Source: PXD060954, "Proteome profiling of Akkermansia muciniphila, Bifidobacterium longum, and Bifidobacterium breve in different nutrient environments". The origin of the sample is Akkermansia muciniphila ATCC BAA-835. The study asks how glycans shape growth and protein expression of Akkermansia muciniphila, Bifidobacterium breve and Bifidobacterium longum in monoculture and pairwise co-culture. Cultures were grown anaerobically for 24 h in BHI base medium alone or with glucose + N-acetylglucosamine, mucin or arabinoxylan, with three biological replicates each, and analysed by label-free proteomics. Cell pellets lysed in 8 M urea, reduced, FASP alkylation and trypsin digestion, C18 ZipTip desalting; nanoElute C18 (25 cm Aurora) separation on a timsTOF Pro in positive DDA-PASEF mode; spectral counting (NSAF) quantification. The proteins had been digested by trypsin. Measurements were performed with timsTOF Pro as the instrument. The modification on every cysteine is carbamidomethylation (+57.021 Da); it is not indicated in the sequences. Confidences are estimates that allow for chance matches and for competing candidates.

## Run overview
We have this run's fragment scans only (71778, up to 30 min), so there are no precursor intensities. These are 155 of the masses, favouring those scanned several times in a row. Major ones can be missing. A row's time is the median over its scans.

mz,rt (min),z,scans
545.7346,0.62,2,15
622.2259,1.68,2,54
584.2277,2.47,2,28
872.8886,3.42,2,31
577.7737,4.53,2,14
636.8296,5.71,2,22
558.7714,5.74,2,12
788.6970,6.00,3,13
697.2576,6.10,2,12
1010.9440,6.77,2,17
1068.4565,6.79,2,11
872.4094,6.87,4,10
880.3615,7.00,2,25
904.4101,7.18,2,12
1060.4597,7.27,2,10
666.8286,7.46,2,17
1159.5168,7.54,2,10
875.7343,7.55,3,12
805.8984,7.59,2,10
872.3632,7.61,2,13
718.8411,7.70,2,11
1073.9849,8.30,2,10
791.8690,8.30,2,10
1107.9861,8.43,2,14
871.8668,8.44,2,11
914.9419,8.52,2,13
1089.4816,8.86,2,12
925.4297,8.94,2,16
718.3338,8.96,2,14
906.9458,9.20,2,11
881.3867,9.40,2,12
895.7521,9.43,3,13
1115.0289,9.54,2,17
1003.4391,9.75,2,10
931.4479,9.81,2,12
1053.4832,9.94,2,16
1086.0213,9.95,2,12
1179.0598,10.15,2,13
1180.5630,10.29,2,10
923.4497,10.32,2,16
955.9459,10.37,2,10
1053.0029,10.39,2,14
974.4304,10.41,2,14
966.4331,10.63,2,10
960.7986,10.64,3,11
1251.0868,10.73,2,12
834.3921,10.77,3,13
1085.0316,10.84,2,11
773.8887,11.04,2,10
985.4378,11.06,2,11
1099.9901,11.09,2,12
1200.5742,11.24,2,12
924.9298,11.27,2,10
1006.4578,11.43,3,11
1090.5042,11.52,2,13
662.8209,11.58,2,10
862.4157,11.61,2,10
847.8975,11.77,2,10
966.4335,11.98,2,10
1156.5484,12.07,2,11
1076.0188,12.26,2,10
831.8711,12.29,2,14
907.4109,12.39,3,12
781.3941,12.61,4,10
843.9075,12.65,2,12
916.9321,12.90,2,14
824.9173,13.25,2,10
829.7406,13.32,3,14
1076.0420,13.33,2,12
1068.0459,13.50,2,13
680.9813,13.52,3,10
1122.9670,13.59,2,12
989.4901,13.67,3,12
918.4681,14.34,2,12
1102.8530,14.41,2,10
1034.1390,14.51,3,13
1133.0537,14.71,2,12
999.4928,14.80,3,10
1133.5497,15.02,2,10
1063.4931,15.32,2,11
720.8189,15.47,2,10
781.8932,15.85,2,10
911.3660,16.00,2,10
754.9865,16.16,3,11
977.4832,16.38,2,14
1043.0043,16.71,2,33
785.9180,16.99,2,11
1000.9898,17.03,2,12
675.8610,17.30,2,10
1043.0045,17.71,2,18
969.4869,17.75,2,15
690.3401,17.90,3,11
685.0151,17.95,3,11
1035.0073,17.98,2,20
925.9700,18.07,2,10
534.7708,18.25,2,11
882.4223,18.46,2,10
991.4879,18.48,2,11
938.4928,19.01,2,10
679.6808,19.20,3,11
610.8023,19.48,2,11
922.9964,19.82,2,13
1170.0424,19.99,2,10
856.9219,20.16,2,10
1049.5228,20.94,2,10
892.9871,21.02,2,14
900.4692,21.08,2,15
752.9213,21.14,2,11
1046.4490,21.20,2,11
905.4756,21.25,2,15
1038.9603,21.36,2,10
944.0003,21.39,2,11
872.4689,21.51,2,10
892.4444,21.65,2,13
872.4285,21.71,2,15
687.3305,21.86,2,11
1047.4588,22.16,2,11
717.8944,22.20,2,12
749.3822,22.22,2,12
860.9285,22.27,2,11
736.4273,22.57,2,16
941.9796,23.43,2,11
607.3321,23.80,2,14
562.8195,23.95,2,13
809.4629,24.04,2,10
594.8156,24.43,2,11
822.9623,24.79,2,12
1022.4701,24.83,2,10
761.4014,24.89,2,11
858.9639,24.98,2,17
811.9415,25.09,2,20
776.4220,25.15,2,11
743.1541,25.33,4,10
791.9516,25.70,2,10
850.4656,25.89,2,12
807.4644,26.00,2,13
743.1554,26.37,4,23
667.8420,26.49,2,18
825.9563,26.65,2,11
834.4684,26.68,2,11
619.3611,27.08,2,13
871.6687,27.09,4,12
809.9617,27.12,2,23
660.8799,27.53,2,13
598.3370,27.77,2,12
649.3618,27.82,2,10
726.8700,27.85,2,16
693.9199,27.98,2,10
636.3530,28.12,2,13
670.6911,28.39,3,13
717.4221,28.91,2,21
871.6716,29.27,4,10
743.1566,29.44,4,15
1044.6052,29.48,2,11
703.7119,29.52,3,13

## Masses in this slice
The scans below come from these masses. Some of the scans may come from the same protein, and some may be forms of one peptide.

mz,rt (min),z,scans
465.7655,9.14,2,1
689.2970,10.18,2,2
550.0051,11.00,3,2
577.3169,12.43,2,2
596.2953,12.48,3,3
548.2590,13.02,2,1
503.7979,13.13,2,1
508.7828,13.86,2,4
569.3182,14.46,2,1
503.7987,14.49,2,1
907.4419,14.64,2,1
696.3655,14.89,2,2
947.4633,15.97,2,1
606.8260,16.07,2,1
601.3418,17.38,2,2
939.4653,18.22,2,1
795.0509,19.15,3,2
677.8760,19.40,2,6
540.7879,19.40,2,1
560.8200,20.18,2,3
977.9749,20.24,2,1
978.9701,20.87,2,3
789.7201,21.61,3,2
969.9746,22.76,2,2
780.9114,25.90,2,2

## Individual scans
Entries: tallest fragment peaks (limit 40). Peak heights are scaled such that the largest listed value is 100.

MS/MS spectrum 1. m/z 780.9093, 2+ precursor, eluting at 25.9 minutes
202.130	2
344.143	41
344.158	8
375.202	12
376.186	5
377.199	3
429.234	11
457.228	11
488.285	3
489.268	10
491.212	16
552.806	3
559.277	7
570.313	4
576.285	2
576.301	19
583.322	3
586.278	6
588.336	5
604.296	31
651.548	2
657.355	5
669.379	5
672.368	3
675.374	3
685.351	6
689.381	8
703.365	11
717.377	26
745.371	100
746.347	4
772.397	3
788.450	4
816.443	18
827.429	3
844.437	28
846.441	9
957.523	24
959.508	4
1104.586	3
Candidate sequences:
#1 LDDLFLVPCIPMK (0.60)
#2 LDDLFIVPCIPMK (0.35)
The sequence fits with Ile and with Leu.
From: exo-alpha-sialidase (Amuc_1835, B2UN42)
Interpreted peaks (best match): y3 at 375.202, y4 at 488.285, y6 at 745.371, y7 at 844.437, y8 at 957.523, y9 at 1104.586, y9^2+ at 552.806, b3 at 344.143, b4 at 457.228, b5 at 604.296, b6 at 717.377, b7 at 816.443, b5-H2O at 586.278, a4 at 429.234, a5 at 576.301, a6 at 689.381, a7 at 788.450, prec-NH3^2+ at 772.397, int DLF at 376.186, int DLFL at 489.268, int DDLF at 491.212

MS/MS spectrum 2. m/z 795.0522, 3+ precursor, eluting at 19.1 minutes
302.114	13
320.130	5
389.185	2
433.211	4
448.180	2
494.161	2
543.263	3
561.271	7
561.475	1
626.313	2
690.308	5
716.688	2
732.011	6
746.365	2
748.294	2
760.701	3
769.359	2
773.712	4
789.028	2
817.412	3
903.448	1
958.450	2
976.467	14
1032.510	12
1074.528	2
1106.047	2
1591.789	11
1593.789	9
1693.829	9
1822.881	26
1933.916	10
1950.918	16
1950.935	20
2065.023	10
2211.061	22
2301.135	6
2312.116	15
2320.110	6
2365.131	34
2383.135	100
Candidate sequences:
#1 ATM[Oxidation]LQETTGELVFEVDRDANK (0.90)
From: Large ribosomal subunit protein uL23 (rplW, B2UMT8)
Interpreted peaks: y7 at 817.412, y13^2+ at 746.365, y15 at 1693.829, y16 at 1822.881, y17 at 1950.935, y18^2+ at 1032.510, y19 at 2211.061, y19^2+ at 1106.047, y20 at 2312.116, b3 at 320.130, b4 at 433.211, b5 at 561.271, b6 at 690.308, y16-NH3^2+ at 903.448, y17-NH3 at 1933.916, b3-H2O at 302.114, b5-H2O at 543.263, b6-CH4SO at 626.313, prec at 2383.135, int M[Oxidation]LQ at 389.185

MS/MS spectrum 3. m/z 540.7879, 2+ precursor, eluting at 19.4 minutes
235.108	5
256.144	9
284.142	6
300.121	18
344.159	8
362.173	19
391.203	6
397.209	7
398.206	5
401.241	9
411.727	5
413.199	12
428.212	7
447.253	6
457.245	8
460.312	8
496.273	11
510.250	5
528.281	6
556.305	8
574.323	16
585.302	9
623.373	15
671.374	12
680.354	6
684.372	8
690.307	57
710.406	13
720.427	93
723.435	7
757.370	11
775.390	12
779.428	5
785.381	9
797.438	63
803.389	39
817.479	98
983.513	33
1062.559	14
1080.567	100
Candidate sequences:
#1 PWSTIVYSK (0.99)
From: exo-alpha-sialidase (Amuc_1835, B2UN42)
Interpreted peaks: y3 at 397.209, y4 at 496.273, y6 at 710.406, y7 at 797.438, y8 at 983.513, b2 at 284.142, b5 at 585.302, b6 at 684.372, y7-H2O at 779.428, a2 at 256.144, prec at 1080.567, int STIV at 401.241

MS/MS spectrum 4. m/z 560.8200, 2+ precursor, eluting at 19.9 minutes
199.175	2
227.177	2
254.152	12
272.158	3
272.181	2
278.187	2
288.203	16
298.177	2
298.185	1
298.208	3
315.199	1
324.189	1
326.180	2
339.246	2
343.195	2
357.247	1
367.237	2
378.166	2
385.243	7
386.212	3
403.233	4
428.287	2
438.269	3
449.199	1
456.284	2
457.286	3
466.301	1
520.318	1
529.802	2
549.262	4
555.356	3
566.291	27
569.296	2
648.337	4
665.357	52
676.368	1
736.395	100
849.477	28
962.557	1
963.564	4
Candidate sequences:
#1 GTLLAVYDIR (0.99)
From: exo-alpha-sialidase (Amuc_1835, B2UN42)
Interpreted peaks: y2 at 288.203, y3 at 403.233, y4 at 566.291, y5 at 665.357, y6 at 736.395, y7 at 849.477, y8 at 962.557, b3 at 272.158, b4 at 385.243, b5 at 456.284, b6 at 555.356, y4-NH3 at 549.262, y5-NH3 at 648.337, b3-H2O at 254.152, b4-H2O at 367.237, b5-H2O at 438.269, a4 at 357.247, a5 at 428.287, int LL at 227.177, int VYD at 378.166, int AVYD at 449.199

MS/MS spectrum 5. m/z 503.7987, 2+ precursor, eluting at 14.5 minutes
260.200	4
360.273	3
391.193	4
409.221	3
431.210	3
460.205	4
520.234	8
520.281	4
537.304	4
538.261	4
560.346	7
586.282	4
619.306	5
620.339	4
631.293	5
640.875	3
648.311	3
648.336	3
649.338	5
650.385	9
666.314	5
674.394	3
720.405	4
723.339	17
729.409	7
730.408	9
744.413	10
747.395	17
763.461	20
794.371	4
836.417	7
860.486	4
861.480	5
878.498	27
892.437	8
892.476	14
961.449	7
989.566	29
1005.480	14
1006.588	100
Candidate sequences:
#1 KDIYQVIK (0.99)
From: Large ribosomal subunit protein uL23 (rplW, B2UMT8)
Interpreted peaks: y2 at 260.200, y5 at 650.385, y6 at 763.461, y7 at 878.498, b4 at 520.281, b5 at 648.336, b6 at 747.395, b7 at 860.486, y7-NH3 at 861.480, a5 at 620.339, prec at 1006.588

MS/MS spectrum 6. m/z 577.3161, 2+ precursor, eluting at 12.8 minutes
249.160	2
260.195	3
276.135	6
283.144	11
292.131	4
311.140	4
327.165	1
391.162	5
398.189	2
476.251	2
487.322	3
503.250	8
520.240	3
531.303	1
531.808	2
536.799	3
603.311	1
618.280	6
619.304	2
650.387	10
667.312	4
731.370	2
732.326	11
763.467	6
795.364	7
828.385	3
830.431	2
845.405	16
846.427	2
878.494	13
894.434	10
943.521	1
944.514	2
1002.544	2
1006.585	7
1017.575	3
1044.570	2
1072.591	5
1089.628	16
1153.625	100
Compared with scan 5, this peptide measures about 147.03 Da heavier. The peaks in common include that scan's y2, y5, y6 and y7. Shifted by that mass: that scan's b4 to 667.312 (b5 here), b5 to 795.364 (b6 here), b6 to 894.434 (b7 here).
Candidate sequences:
#1 M[Oxidation]KDIYQVIK (0.99)
From: Large ribosomal subunit protein uL23 (rplW, B2UMT8)
Interpreted peaks: y2 at 260.195, y4 at 487.322, y5 at 650.387, y6 at 763.467, y7 at 878.494, y8 at 1006.585, b2 at 276.135, b3 at 391.162, b5 at 667.312, b6 at 795.364, b6^2+ at 398.189, b7 at 894.434, b3-CH4SO at 327.165, b5-CH4SO at 603.311, b6-CH4SO at 731.370, b7-CH4SO at 830.431, b8-CH4SO at 943.521, prec at 1153.625, int DIYQ at 520.240

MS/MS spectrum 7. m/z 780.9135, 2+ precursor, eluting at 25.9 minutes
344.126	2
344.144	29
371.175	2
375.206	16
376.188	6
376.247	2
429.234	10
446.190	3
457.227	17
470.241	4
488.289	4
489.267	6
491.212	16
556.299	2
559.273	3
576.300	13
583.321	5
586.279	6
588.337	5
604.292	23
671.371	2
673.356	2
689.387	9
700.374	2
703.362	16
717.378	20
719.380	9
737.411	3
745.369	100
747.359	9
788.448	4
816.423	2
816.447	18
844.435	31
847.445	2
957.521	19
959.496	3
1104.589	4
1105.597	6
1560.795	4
Candidate sequences:
#1 LDDLFLVPCIPMK (0.60)
#2 LDDLFIVPCIPMK (0.35)
The sequence fits with Ile and with Leu.
From: exo-alpha-sialidase (Amuc_1835, B2UN42)
Interpreted peaks (best match): y3 at 375.206, y4 at 488.289, y6 at 745.369, y7 at 844.435, y8 at 957.521, y9 at 1104.589, b3 at 344.144, b4 at 457.227, b5 at 604.292, b6 at 717.378, b7 at 816.447, b5-H2O at 586.279, a4 at 429.234, a5 at 576.300, a6 at 689.387, a7 at 788.448, int PCI at 371.175, int DLF at 376.188, int LVPC at 470.241, int DLFL at 489.267, int DDLF at 491.212, y9 isotope at 1105.597

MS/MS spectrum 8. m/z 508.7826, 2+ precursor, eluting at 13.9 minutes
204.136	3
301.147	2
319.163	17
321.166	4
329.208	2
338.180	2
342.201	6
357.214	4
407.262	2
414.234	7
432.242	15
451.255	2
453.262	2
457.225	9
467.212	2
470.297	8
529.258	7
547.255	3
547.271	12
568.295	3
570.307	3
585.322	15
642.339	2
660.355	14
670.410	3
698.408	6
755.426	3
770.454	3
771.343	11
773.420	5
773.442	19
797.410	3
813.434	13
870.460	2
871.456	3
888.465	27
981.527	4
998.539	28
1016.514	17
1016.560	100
Candidate sequences:
#1 LDLKDTPSK (0.70)
From: a variant or close relative of exo-alpha-sialidase (Amuc_1835, B2UN42), if the peptide is right
Interpreted peaks: y4 at 432.242, y5 at 547.271, b3 at 342.201, b4 at 470.297, b5 at 585.322, b8 at 870.460, y4-H2O at 414.234, y5-H2O at 529.258, b5-NH3 at 568.295, prec at 1016.560, int DLK at 357.214

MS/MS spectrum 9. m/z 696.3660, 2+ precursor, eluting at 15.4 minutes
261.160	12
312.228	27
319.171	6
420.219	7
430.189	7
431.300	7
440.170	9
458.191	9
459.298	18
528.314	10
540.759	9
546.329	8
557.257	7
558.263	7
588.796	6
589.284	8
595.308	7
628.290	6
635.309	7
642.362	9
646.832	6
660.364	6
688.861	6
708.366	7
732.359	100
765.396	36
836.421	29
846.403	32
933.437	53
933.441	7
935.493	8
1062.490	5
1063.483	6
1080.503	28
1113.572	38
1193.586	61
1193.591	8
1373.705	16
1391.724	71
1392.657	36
Candidate sequences:
#1 VVLFSNPNTTSGR (0.99)
From: exo-alpha-sialidase (Amuc_1835, B2UN42)
Interpreted peaks: y3 at 319.171, y4 at 420.219, y6 at 635.309, y7 at 732.359, y8 at 846.403, y9 at 933.437, y10 at 1080.503, y10^2+ at 540.759, y11 at 1193.591, y12^2+ at 646.832, b3 at 312.228, b4 at 459.298, b5 at 546.329, b6 at 660.364, y10-H2O at 1062.490, y10-NH3 at 1063.483, b5-H2O at 528.314, b6-H2O at 642.362, a4 at 431.300, prec at 1391.724, int LF at 261.160

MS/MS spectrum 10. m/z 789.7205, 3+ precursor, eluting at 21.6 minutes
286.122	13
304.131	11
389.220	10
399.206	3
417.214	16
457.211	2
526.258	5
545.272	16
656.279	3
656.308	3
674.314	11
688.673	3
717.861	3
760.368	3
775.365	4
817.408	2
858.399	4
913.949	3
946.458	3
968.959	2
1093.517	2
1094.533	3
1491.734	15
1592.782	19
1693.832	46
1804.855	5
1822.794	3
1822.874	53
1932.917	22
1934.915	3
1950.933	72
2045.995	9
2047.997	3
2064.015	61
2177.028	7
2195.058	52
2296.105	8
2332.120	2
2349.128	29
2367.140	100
Compared with scan 2, this peptide measures about 16.00 Da lighter. The peaks in common include that scan's y7, y15, y16 and y17. Shifted by that mass: scan 2's b3 to 304.131, b4 to 417.214, b5 to 545.272, b6 to 674.314, y19 to 2195.058.
Candidate sequences:
#1 ATMLQETTGELVFEVDRDANK (0.99)
From: Large ribosomal subunit protein uL23 (rplW, B2UMT8)
Interpreted peaks: y7 at 817.408, y8 at 946.458, y9 at 1093.517, y12^2+ at 717.861, y13 at 1491.734, y14 at 1592.782, y15 at 1693.832, y16 at 1822.874, y17 at 1950.933, y18 at 2064.015, y18^3+ at 688.673, y19 at 2195.058, y20 at 2296.105, b3 at 304.131, b4 at 417.214, b5 at 545.272, b6 at 674.314, b7 at 775.365, y16-H2O at 1804.855, y17-H2O at 1932.917, y18-H2O at 2045.995, y19-H2O at 2177.028, b3-H2O at 286.122, b4-H2O at 399.206, b6-H2O at 656.308, b8-H2O at 858.399, a4 at 389.220, prec at 2367.140, int RDAN at 457.211

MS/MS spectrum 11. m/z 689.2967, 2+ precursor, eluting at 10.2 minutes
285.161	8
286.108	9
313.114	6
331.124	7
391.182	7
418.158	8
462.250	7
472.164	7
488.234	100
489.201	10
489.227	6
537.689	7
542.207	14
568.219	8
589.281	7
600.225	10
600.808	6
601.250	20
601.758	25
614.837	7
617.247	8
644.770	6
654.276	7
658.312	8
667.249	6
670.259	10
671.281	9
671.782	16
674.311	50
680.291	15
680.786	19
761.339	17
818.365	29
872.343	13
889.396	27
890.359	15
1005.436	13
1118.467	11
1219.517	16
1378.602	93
Candidate sequences:
#1 ASTNDAGSWPEDK (0.99)
From: exo-alpha-sialidase (Amuc_1835, B2UN42)
Interpreted peaks: y3 at 391.182, y4 at 488.234, y5 at 674.311, y6 at 761.339, y7 at 818.365, y8 at 889.396, y10 at 1118.467, y11 at 1219.517, b5 at 489.201, b7 at 617.247, b9 at 890.359, y11-H2O^2+ at 601.250, y11-NH3^2+ at 601.758, y12-H2O^2+ at 644.770, b5-NH3 at 472.164, b6-H2O at 542.207, b7-NH3 at 600.225, b9-H2O at 872.343, prec-H2O^2+ at 680.291, prec-NH3^2+ at 680.786, int TND-H2O at 313.114, int TND at 331.124, int STND at 418.158

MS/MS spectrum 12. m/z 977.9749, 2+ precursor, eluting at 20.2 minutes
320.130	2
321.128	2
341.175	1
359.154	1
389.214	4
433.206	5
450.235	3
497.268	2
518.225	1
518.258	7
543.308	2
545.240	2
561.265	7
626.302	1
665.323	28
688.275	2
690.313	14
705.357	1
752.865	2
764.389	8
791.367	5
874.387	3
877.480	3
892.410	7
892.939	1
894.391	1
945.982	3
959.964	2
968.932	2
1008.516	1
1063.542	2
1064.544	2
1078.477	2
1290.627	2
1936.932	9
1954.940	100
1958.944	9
Against scan 2, the neutral mass is about 428.20 Da lighter. The peaks in common include that scan's b3, b4, b5 and b6. Moved by the same mass: scan 2's y7 to 389.214 (y3 here).
Candidate sequences:
#1 ATM[Oxidation]LQETTGELVFEVDR (0.99)
From: Large ribosomal subunit protein uL23 (rplW, B2UMT8)
Interpreted peaks: y3 at 389.214, y4 at 518.258, y5 at 665.323, y6 at 764.389, y7 at 877.480, y9 at 1063.542, b3 at 320.130, b4 at 433.206, b5 at 561.265, b6 at 690.313, b7 at 791.367, b8 at 892.410, b10 at 1078.477, b12 at 1290.627, y13-H2O^2+ at 752.865, b8-H2O at 874.387, prec-CH4SO^2+ at 945.982, prec at 1954.940, int QET at 359.154, int M[Oxidation]LQE at 518.225, y9 isotope at 1064.544

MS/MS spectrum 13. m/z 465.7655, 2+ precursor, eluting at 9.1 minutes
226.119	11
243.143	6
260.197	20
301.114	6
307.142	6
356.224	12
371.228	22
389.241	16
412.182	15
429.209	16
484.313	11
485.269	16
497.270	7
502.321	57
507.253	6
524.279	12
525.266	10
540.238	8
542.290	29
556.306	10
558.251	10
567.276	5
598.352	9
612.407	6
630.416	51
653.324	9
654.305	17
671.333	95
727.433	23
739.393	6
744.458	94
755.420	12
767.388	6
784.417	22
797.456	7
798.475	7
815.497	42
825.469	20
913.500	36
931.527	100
Candidate sequences:
#1 DANKIEIK (0.99)
From: Large ribosomal subunit protein uL23 (rplW, B2UMT8)
Interpreted peaks: y2 at 260.197, y3 at 389.241, y4 at 502.321, y5 at 630.416, y6 at 744.458, y7 at 815.497, b3 at 301.114, b4 at 429.209, b5 at 542.290, b6 at 671.333, b7 at 784.417, y3-H2O at 371.228, y4-H2O at 484.313, y5-H2O at 612.407, y6-NH3 at 727.433, y7-NH3 at 798.475, b4-NH3 at 412.182, b5-H2O at 524.279, b5-NH3 at 525.266, b6-H2O at 653.324, b6-NH3 at 654.305, b7-NH3 at 767.388, int NK at 243.143, int NKIE at 485.269

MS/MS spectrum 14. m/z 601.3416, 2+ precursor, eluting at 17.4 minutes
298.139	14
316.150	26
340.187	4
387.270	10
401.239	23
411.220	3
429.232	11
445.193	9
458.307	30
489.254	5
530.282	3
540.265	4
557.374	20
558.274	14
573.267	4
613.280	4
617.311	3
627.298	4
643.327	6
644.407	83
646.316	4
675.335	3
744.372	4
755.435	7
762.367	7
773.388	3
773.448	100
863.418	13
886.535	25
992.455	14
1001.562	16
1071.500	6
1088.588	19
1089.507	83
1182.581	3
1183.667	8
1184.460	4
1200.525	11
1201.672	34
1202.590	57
Candidate sequences:
#1 LSDIESVAVIR (0.99)
From: exo-alpha-sialidase (Amuc_1835, B2UN42)
Interpreted peaks: y3 at 387.270, y4 at 458.307, y5 at 557.374, y6 at 644.407, y7 at 773.448, y8 at 886.535, y9 at 1001.562, y10 at 1088.588, b3 at 316.150, b4 at 429.232, b5 at 558.274, b7 at 744.372, y7-H2O at 755.435, b3-H2O at 298.139, b4-H2O at 411.220, b5-H2O at 540.265, b6-H2O at 627.298, a4 at 401.239, a5 at 530.282, prec at 1201.672, int SDIE at 445.193
Likely interfering peptide: IPETSWWQR, 2+, precursor 601.80. Ions: b3 at 340.187, y3 at 489.254, y4 at 675.335, y5 at 762.367, y6 at 863.418, y7 at 992.455, y8 at 1089.507

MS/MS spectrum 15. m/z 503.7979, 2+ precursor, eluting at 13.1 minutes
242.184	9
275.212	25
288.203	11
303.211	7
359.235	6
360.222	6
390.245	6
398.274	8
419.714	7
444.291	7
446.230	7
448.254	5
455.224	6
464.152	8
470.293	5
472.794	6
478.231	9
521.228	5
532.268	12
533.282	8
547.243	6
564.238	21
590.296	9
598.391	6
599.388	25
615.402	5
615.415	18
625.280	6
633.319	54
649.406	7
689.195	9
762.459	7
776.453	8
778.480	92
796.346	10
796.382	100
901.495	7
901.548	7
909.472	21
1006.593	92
Candidate sequences:
#1 DIYQVIKK (0.90)
From: Large ribosomal subunit protein uL23 (rplW, B2UMT8)
Interpreted peaks: y2 at 275.212, y5 at 615.415, y6 at 778.480, y5-NH3 at 598.391, prec at 1006.593

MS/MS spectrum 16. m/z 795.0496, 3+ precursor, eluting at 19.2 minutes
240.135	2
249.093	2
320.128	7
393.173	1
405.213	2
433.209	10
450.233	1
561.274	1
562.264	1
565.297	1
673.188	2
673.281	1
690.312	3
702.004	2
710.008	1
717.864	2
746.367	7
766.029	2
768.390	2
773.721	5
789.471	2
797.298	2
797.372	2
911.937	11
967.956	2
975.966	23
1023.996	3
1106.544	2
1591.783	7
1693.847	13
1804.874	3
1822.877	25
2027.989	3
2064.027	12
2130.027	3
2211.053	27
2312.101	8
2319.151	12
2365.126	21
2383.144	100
The same precursor as scan 2 and at about the same time. Shared peaks include scan 2's b4, b5, b6, y13^2+, y15, y16, y19 and y20.
Candidate sequences:
#1 ATM[Oxidation]LQETTGELVFEVDRDANK (0.90)
From: Large ribosomal subunit protein uL23 (rplW, B2UMT8)
Interpreted peaks: y12^2+ at 717.864, y13^2+ at 746.367, y15 at 1693.847, y16 at 1822.877, y16^2+ at 911.937, y17^2+ at 975.966, y18 at 2064.027, y19 at 2211.053, y20 at 2312.101, b3 at 320.128, b4 at 433.209, b5 at 561.274, b6 at 690.312, y16-H2O at 1804.874, y18-NH3^2+ at 1023.996, b6-NH3 at 673.281, a4 at 405.213, prec-CH4SO^3+ at 773.721, prec at 2383.144

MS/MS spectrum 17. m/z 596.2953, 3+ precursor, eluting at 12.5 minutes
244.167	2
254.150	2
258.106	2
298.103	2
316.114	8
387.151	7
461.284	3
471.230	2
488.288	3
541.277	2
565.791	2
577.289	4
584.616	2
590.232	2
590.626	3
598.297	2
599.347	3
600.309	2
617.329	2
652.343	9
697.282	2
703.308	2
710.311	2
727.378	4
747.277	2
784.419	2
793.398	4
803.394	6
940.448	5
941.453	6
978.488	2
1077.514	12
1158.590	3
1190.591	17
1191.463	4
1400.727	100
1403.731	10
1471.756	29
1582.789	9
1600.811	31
Candidate sequences:
#1 GEEAPIIHHGEEPFPK (0.99)
From: exo-alpha-sialidase (Amuc_1835, B2UN42)
Interpreted peaks: y2 at 244.167, y4 at 488.288, y5 at 617.329, y7 at 803.394, y8 at 940.448, y9 at 1077.514, y10 at 1190.591, y11^2+ at 652.343, y12 at 1400.727, y13 at 1471.756, y14 at 1600.811, y15^3+ at 577.289, b3 at 316.114, b4 at 387.151, y5-NH3 at 600.309, y13-H2O^2+ at 727.378, y14-H2O at 1582.789, b3-H2O at 298.103, prec-NH3^3+ at 590.626, int PIIH at 461.284

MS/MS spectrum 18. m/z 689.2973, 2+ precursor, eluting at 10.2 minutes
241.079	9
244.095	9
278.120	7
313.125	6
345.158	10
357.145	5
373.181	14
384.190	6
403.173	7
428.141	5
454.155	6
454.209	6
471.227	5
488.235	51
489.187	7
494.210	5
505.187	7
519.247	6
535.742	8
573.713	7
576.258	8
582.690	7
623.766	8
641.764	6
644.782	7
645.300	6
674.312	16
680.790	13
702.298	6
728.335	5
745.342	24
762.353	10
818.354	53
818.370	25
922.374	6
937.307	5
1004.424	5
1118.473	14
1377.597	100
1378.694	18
Same precursor as scan 11 and at about the same time. The peaks in common include scan 11's y4, y5, y7 and y10.
Candidate sequences:
#1 ASTNDAGSWPEDK (0.99)
From: exo-alpha-sialidase (Amuc_1835, B2UN42)
Interpreted peaks: y4 at 488.235, y5 at 674.312, y7 at 818.370, y9 at 1004.424, y10 at 1118.473, b5 at 489.187, y9-NH3^2+ at 494.210, y12-H2O^2+ at 644.782, b4-NH3 at 357.145, prec-NH3^2+ at 680.790, prec at 1377.597

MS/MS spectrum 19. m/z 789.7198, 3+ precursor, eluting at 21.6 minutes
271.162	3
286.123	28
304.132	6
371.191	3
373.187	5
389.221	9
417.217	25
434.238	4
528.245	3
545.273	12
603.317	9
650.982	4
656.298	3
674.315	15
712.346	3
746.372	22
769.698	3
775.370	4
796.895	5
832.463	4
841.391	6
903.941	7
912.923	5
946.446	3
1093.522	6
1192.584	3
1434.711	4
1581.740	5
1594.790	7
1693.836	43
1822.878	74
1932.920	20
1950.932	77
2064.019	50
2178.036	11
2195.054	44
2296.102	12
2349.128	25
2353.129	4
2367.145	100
The same precursor as scan 10 and at about the same time. The peaks in common include that scan's y8, y9, y15, y16, y17, y18, y19 and y20.
Candidate sequences:
#1 ATMLQETTGELVFEVDRDANK (0.99)
From: Large ribosomal subunit protein uL23 (rplW, B2UMT8)
Interpreted peaks: y5 at 603.317, y8 at 946.446, y9 at 1093.522, y10 at 1192.584, y12 at 1434.711, y13^2+ at 746.372, y14^2+ at 796.895, y15 at 1693.836, y16 at 1822.878, y17 at 1950.932, y18 at 2064.019, y19 at 2195.054, y20 at 2296.102, b3 at 304.132, b4 at 417.217, b5 at 545.273, b6 at 674.315, b7 at 775.370, y17-H2O at 1932.920, y19-NH3 at 2178.036, b3-H2O at 286.123, b5-NH3 at 528.245, b6-H2O at 656.298, a4 at 389.221, prec at 2367.145, int LQE at 371.191, int MLQ at 373.187

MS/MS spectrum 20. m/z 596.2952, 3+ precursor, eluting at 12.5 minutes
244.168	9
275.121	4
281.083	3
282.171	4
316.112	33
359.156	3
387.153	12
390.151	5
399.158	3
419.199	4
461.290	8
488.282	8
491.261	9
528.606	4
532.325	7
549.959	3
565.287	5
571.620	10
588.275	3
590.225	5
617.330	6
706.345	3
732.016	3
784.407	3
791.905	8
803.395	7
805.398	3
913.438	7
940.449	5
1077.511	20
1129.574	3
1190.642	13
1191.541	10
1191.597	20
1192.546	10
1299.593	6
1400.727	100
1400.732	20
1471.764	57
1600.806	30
The same precursor as scan 17 and at about the same time. Recurring here: that scan's y4, y5, y7, y8, y9, y12, y13 and y14.
Candidate sequences:
#1 GEEAPIIHHGEEPFPK (0.99)
From: exo-alpha-sialidase (Amuc_1835, B2UN42)
Interpreted peaks: y2 at 244.168, y4 at 488.282, y5 at 617.330, y7 at 803.395, y8 at 940.449, y9 at 1077.511, y12 at 1400.732, y13 at 1471.764, y13^3+ at 491.261, y14 at 1600.806, b3 at 316.112, b4 at 387.153, b12 at 1299.593, y14-H2O^2+ at 791.905, a4 at 359.156, int PIIH at 461.290

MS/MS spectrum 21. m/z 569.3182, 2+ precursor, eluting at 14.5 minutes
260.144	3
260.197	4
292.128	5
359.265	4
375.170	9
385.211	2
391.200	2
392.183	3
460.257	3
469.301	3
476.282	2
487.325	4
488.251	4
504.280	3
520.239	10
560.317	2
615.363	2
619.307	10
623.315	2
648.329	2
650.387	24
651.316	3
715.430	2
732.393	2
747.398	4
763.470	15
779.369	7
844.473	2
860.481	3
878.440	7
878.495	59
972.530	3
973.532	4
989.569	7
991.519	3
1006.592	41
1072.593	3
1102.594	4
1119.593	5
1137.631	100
Relative to scan 6, the neutral mass is about 16.00 Da lighter. Shared peaks include that scan's y2, y4, y5, y6, y7 and y8. Moved by the same mass: scan 6's b2 to 260.144, b3 to 375.170, b5 to 651.316, b6 to 779.369, b7 to 878.440.
Candidate sequences:
#1 MKDIYQVIK (0.99)
From: Large ribosomal subunit protein uL23 (rplW, B2UMT8)
Interpreted peaks: y2 at 260.197, y3 at 359.265, y4 at 487.325, y5 at 650.387, y6 at 763.470, y7 at 878.495, y8 at 1006.592, b2 at 260.144, b3 at 375.170, b4 at 488.251, b5 at 651.316, b6 at 779.369, b7 at 878.440, b8 at 991.519, y7-H2O at 860.481, y8-NH3 at 989.569, b8-H2O at 973.532, a4 at 460.257, prec-H2O^2+ at 560.317, prec at 1137.631, int YQ at 292.128, int YQV at 391.200, int DIY at 392.183, int IYQV at 504.280, int DIYQ at 520.239

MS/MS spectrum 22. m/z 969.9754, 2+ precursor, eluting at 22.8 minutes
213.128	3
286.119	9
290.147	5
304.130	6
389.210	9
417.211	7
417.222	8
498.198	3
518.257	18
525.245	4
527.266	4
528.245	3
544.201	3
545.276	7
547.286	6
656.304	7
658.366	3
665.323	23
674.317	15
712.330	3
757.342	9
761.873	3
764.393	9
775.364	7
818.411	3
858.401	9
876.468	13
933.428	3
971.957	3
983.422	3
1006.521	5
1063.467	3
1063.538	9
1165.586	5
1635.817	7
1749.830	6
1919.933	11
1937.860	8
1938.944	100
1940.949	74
Relative to scan 12, the neutral mass is about 16.00 Da lighter. The peaks in common include scan 12's y3, y4, y5, y6 and y9. Shifted by that mass: scan 12's b3 to 304.130, b5 to 545.276, b6 to 674.317, b7 to 775.364.
Candidate sequences:
#1 ATMLQETTGELVFEVDR (0.99)
From: Large ribosomal subunit protein uL23 (rplW, B2UMT8)
Interpreted peaks: y2 at 290.147, y3 at 389.210, y4 at 518.257, y5 at 665.323, y6 at 764.393, y8 at 1006.521, y9 at 1063.538, y13^2+ at 761.873, y14 at 1635.817, y14^2+ at 818.411, b3 at 304.130, b4 at 417.222, b5 at 545.276, b6 at 674.317, b7 at 775.364, b9 at 933.428, y15-NH3 at 1749.830, b3-H2O at 286.119, b5-H2O at 527.266, b5-NH3 at 528.245, b6-H2O at 656.304, b7-H2O at 757.342, b8-H2O at 858.401, prec at 1938.944

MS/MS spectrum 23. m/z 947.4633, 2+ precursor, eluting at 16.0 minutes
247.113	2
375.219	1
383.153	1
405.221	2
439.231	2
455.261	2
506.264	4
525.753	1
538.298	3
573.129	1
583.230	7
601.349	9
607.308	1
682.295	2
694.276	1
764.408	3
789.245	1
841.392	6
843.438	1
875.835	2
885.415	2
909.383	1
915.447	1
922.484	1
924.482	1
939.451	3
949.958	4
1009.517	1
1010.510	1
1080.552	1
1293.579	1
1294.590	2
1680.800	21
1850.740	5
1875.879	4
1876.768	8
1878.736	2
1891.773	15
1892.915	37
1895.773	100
Candidate sequences:
#1 VNPQVEM[Oxidation]ASSAYPVMVR (0.98)
From: exo-alpha-sialidase (Amuc_1835, B2UN42)
Interpreted peaks: y5 at 601.349, y6 at 764.408, y8 at 922.484, y9 at 1009.517, y10 at 1080.552, y15 at 1680.800, b4 at 439.231, b5 at 538.298, b8 at 885.415, b12 at 1293.579

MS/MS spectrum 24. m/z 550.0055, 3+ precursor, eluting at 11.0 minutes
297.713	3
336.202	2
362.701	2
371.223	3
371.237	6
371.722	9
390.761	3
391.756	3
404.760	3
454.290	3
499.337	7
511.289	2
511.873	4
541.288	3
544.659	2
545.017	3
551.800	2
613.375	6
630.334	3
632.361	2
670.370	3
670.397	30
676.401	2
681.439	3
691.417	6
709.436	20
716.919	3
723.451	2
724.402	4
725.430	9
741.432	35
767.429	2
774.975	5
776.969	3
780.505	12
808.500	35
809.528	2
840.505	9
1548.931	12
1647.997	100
Candidate sequences:
#1 VVVRPASVVAGNKPVR (0.99)
From: exo-alpha-sialidase (Amuc_1835, B2UN42)
Interpreted peaks: y3 at 371.237, y4 at 499.337, y5 at 613.375, y6 at 670.397, y7 at 741.432, y7^2+ at 371.223, y8 at 840.505, y14^2+ at 725.430, y15 at 1548.931, y15^2+ at 774.975, b7 at 709.436, b8 at 808.500, b8^2+ at 404.760, b9^2+ at 454.290, y7-NH3 at 724.402, y14-NH3^2+ at 716.919, b7-H2O at 691.417, a7 at 681.439, a8 at 780.505, prec at 1647.997

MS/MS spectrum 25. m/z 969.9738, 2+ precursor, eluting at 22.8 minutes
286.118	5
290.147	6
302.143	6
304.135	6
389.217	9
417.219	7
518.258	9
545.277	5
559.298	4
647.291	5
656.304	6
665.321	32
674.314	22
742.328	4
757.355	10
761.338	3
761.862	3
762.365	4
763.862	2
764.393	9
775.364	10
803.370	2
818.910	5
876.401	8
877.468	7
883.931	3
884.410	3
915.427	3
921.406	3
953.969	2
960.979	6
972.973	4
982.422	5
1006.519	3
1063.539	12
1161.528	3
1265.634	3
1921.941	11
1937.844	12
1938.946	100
Same precursor as scan 22 and at about the same time. Shared peaks include scan 22's y2, y3, y4, y5, y6, y8, y9 and y13^2+.
Candidate sequences:
#1 ATMLQETTGELVFEVDR (0.99)
From: Large ribosomal subunit protein uL23 (rplW, B2UMT8)
Interpreted peaks: y2 at 290.147, y3 at 389.217, y4 at 518.258, y5 at 665.321, y6 at 764.393, y7 at 877.468, y8 at 1006.519, y9 at 1063.539, y11 at 1265.634, y13^2+ at 761.862, y15^2+ at 883.931, b3 at 304.135, b4 at 417.219, b5 at 545.277, b6 at 674.314, b7 at 775.364, b8 at 876.401, b3-H2O at 286.118, b6-H2O at 656.304, b7-H2O at 757.355, b9-H2O at 915.427, prec-H2O^2+ at 960.979, prec at 1938.946, y13^2+ isotope at 762.365

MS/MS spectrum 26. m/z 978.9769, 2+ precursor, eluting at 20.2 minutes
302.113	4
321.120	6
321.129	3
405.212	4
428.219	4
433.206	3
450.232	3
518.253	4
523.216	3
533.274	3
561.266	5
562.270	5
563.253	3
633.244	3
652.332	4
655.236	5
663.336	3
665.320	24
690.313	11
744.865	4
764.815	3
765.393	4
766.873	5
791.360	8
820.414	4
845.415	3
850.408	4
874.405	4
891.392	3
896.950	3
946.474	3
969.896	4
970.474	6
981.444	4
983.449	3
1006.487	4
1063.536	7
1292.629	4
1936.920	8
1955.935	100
Candidate sequences:
#1 ATM[Oxidation]LQETTGELVFEVDR selected as M+2 (0.90)
From: Large ribosomal subunit protein uL23 (rplW, B2UMT8)
Interpreted peaks: y4 at 518.253, y5 at 665.320, y9 at 1063.536, b4 at 433.206, b5 at 561.266, b6 at 690.313, b7 at 791.360, b3-H2O at 302.113, a4 at 405.212, a5 at 533.274, b5 isotope at 562.270

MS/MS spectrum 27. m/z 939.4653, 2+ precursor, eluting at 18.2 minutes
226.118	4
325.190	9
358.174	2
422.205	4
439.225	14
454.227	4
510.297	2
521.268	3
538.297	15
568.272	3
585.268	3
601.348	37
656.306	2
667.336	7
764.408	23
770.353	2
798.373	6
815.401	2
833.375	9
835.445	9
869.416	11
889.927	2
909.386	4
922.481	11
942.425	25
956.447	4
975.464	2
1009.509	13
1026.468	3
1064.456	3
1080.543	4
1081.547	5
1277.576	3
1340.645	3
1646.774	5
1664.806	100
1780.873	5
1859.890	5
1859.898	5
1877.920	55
Against scan 23, the neutral mass is about 16.00 Da lighter. The peaks in common include scan 23's b4, b5, y5, y6, y8, y9 and y10. Shifted by that mass: that scan's b8 to 869.416, b12 to 1277.576, y15 to 1664.806.
Candidate sequences:
#1 VNPQVEMASSAYPVMVR (0.99)
From: exo-alpha-sialidase (Amuc_1835, B2UN42)
Interpreted peaks: y5 at 601.348, y6 at 764.408, y7 at 835.445, y8 at 922.481, y9 at 1009.509, y10 at 1080.543, y15 at 1664.806, y16^2+ at 889.927, b4 at 439.225, b5 at 538.297, b6 at 667.336, b7 at 798.373, b8 at 869.416, b9 at 956.447, b12 at 1277.576, b4-NH3 at 422.205, b5-NH3 at 521.268, prec at 1877.920, int PQ at 226.118, int PQVE at 454.227, int PQVEM at 585.268, int PQVEMA at 656.306

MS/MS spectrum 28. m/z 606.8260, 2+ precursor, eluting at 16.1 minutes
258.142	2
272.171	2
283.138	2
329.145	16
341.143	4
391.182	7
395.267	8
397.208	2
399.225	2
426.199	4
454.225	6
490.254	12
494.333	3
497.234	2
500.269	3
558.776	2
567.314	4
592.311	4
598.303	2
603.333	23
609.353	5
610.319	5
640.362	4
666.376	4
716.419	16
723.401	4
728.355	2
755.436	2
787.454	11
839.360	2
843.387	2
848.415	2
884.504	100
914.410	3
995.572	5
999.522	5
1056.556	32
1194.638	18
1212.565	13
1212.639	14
Candidate sequences:
#1 GVGDPAILVDEK (0.99)
From: exo-alpha-sialidase (Amuc_1835, B2UN42)
Interpreted peaks: y3 at 391.182, y4 at 490.254, y5 at 603.333, y6 at 716.419, y7 at 787.454, y8 at 884.504, y9 at 999.522, y9^2+ at 500.269, y10 at 1056.556, b4 at 329.145, b5 at 426.199, b6 at 497.234, b7 at 610.319, b8 at 723.401, y2-H2O at 258.142, b7-H2O at 592.311, prec at 1212.639, int GDPA at 341.143, int PAIL at 395.267, int DPAI at 397.208, int PAILV at 494.333

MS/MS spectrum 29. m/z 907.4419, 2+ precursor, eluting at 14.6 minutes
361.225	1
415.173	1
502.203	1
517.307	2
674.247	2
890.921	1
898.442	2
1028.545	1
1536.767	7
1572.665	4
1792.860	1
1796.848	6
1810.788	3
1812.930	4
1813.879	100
Candidate sequences:
#1 YNHSGDLPANIDVGVSR (0.90)
From: exo-alpha-sialidase (Amuc_1835, B2UN42)
Interpreted peaks: y3 at 361.225, y5 at 517.307, y15 at 1536.767, b3 at 415.173, b4 at 502.203, b6 at 674.247, prec-H2O^2+ at 898.442, prec at 1813.879

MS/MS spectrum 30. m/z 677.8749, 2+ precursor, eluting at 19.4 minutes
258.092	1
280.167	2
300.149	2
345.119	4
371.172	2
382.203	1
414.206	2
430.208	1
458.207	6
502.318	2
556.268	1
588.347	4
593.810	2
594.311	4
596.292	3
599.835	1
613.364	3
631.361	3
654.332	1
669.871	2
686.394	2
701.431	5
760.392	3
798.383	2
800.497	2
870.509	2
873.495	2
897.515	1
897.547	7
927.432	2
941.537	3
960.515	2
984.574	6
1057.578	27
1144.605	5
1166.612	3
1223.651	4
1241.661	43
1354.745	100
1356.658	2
Candidate sequences:
#1 IPCSPVLSLNVR (0.99)
From: exo-alpha-sialidase (Amuc_1835, B2UN42)
Interpreted peaks: y5 at 588.347, y6 at 701.431, y7 at 800.497, y8 at 897.547, y9 at 984.574, y10 at 1144.605, y11 at 1241.661, b3 at 371.172, b4 at 458.207, b6 at 654.332, y11-H2O at 1223.651, a4 at 430.208, prec at 1354.745, int PCS at 345.119
Likely interfering peptide: VAEPSLEEELLK, 2+, precursor 678.86. Ions: y5 at 631.361, y7 at 873.495, y8 at 960.515, y9 at 1057.578

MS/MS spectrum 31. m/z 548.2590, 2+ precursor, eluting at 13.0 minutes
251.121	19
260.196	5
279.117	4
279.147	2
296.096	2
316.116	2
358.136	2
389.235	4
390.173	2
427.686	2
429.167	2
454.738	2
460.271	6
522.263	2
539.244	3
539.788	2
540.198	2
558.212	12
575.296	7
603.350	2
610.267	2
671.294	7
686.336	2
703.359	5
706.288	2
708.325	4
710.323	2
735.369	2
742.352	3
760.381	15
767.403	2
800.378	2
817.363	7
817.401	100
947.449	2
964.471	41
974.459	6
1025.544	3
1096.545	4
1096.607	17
Candidate sequences:
#1 MFGGQDAELK (0.99)
From: exo-alpha-sialidase (Amuc_1835, B2UN42)
Interpreted peaks: y2 at 260.196, y3 at 389.235, y4 at 460.271, y5 at 575.296, y6 at 703.359, y7 at 760.381, y8 at 817.401, y9 at 964.471, b2 at 279.117, y5-H2O^2+ at 279.147, y6-NH3 at 686.336, y8-NH3 at 800.378, y9-NH3 at 947.449, a2 at 251.121, int GGQD at 358.136, int FGGQ at 390.173

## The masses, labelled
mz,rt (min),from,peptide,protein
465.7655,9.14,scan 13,DANKIEIK,rplW
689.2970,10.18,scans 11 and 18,ASTNDAGSWPEDK,exo-alpha-sialidase (B2UN42)
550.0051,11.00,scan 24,VVVRPASVVAGNKPVR,exo-alpha-sialidase (B2UN42)
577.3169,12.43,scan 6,M[Oxidation]KDIYQVIK,rplW
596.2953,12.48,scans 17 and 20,GEEAPIIHHGEEPFPK,exo-alpha-sialidase (B2UN42)
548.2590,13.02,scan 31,MFGGQDAELK,exo-alpha-sialidase (B2UN42)
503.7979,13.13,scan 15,DIYQVIKK,rplW
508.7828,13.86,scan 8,LDLKDTPSK (uncertain),"a variant or close relative of exo-alpha-sialidase (B2UN42), if the peptide is right"
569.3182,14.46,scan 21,MKDIYQVIK,rplW
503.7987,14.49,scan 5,KDIYQVIK,rplW
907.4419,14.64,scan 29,YNHSGDLPANIDVGVSR,exo-alpha-sialidase (B2UN42)
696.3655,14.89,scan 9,VVLFSNPNTTSGR,exo-alpha-sialidase (B2UN42)
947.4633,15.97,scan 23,VNPQVEM[Oxidation]ASSAYPVMVR,exo-alpha-sialidase (B2UN42)
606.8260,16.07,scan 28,GVGDPAILVDEK,exo-alpha-sialidase (B2UN42)
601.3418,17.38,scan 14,LSDIESVAVIR,exo-alpha-sialidase (B2UN42)
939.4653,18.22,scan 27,VNPQVEMASSAYPVMVR,exo-alpha-sialidase (B2UN42)
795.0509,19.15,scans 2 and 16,ATM[Oxidation]LQETTGELVFEVDRDANK,rplW
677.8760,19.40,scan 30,IPCSPVLSLNVR,exo-alpha-sialidase (B2UN42)
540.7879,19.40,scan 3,PWSTIVYSK,exo-alpha-sialidase (B2UN42)
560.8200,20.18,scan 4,GTLLAVYDIR,exo-alpha-sialidase (B2UN42)
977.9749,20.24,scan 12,ATM[Oxidation]LQETTGELVFEVDR,rplW
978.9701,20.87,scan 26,ATM[Oxidation]LQETTGELVFEVDR selected as M+2,rplW
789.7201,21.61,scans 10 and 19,ATMLQETTGELVFEVDRDANK,rplW
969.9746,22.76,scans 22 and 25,ATMLQETTGELVFEVDR,rplW
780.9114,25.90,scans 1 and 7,LDDLFLVPCIPMK (I or L uncertain),exo-alpha-sialidase (B2UN42)

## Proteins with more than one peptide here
- Scans 1, 3, 4, 7, 9, 11, 14, 17, 18, 20, 23, 24, 27, 28, 29, 30 and 31: 13 peptides of exo-alpha-sialidase (Amuc_1835, B2UN42). These scans cover residues 62-71, 152-193, 216-242, 292-307, 344-370, 399-410, 500-508, 593-605 and 612-624 of its 674 residues. Scan 8 may belong here too.
- Scans 2, 5, 6, 10, 12, 13, 15, 16, 19, 21, 22, 25 and 26: 6 peptides of Large ribosomal subunit protein uL23 (rplW, B2UMT8). These scans cover residues 1-10 and 17-41 of its 94 residues.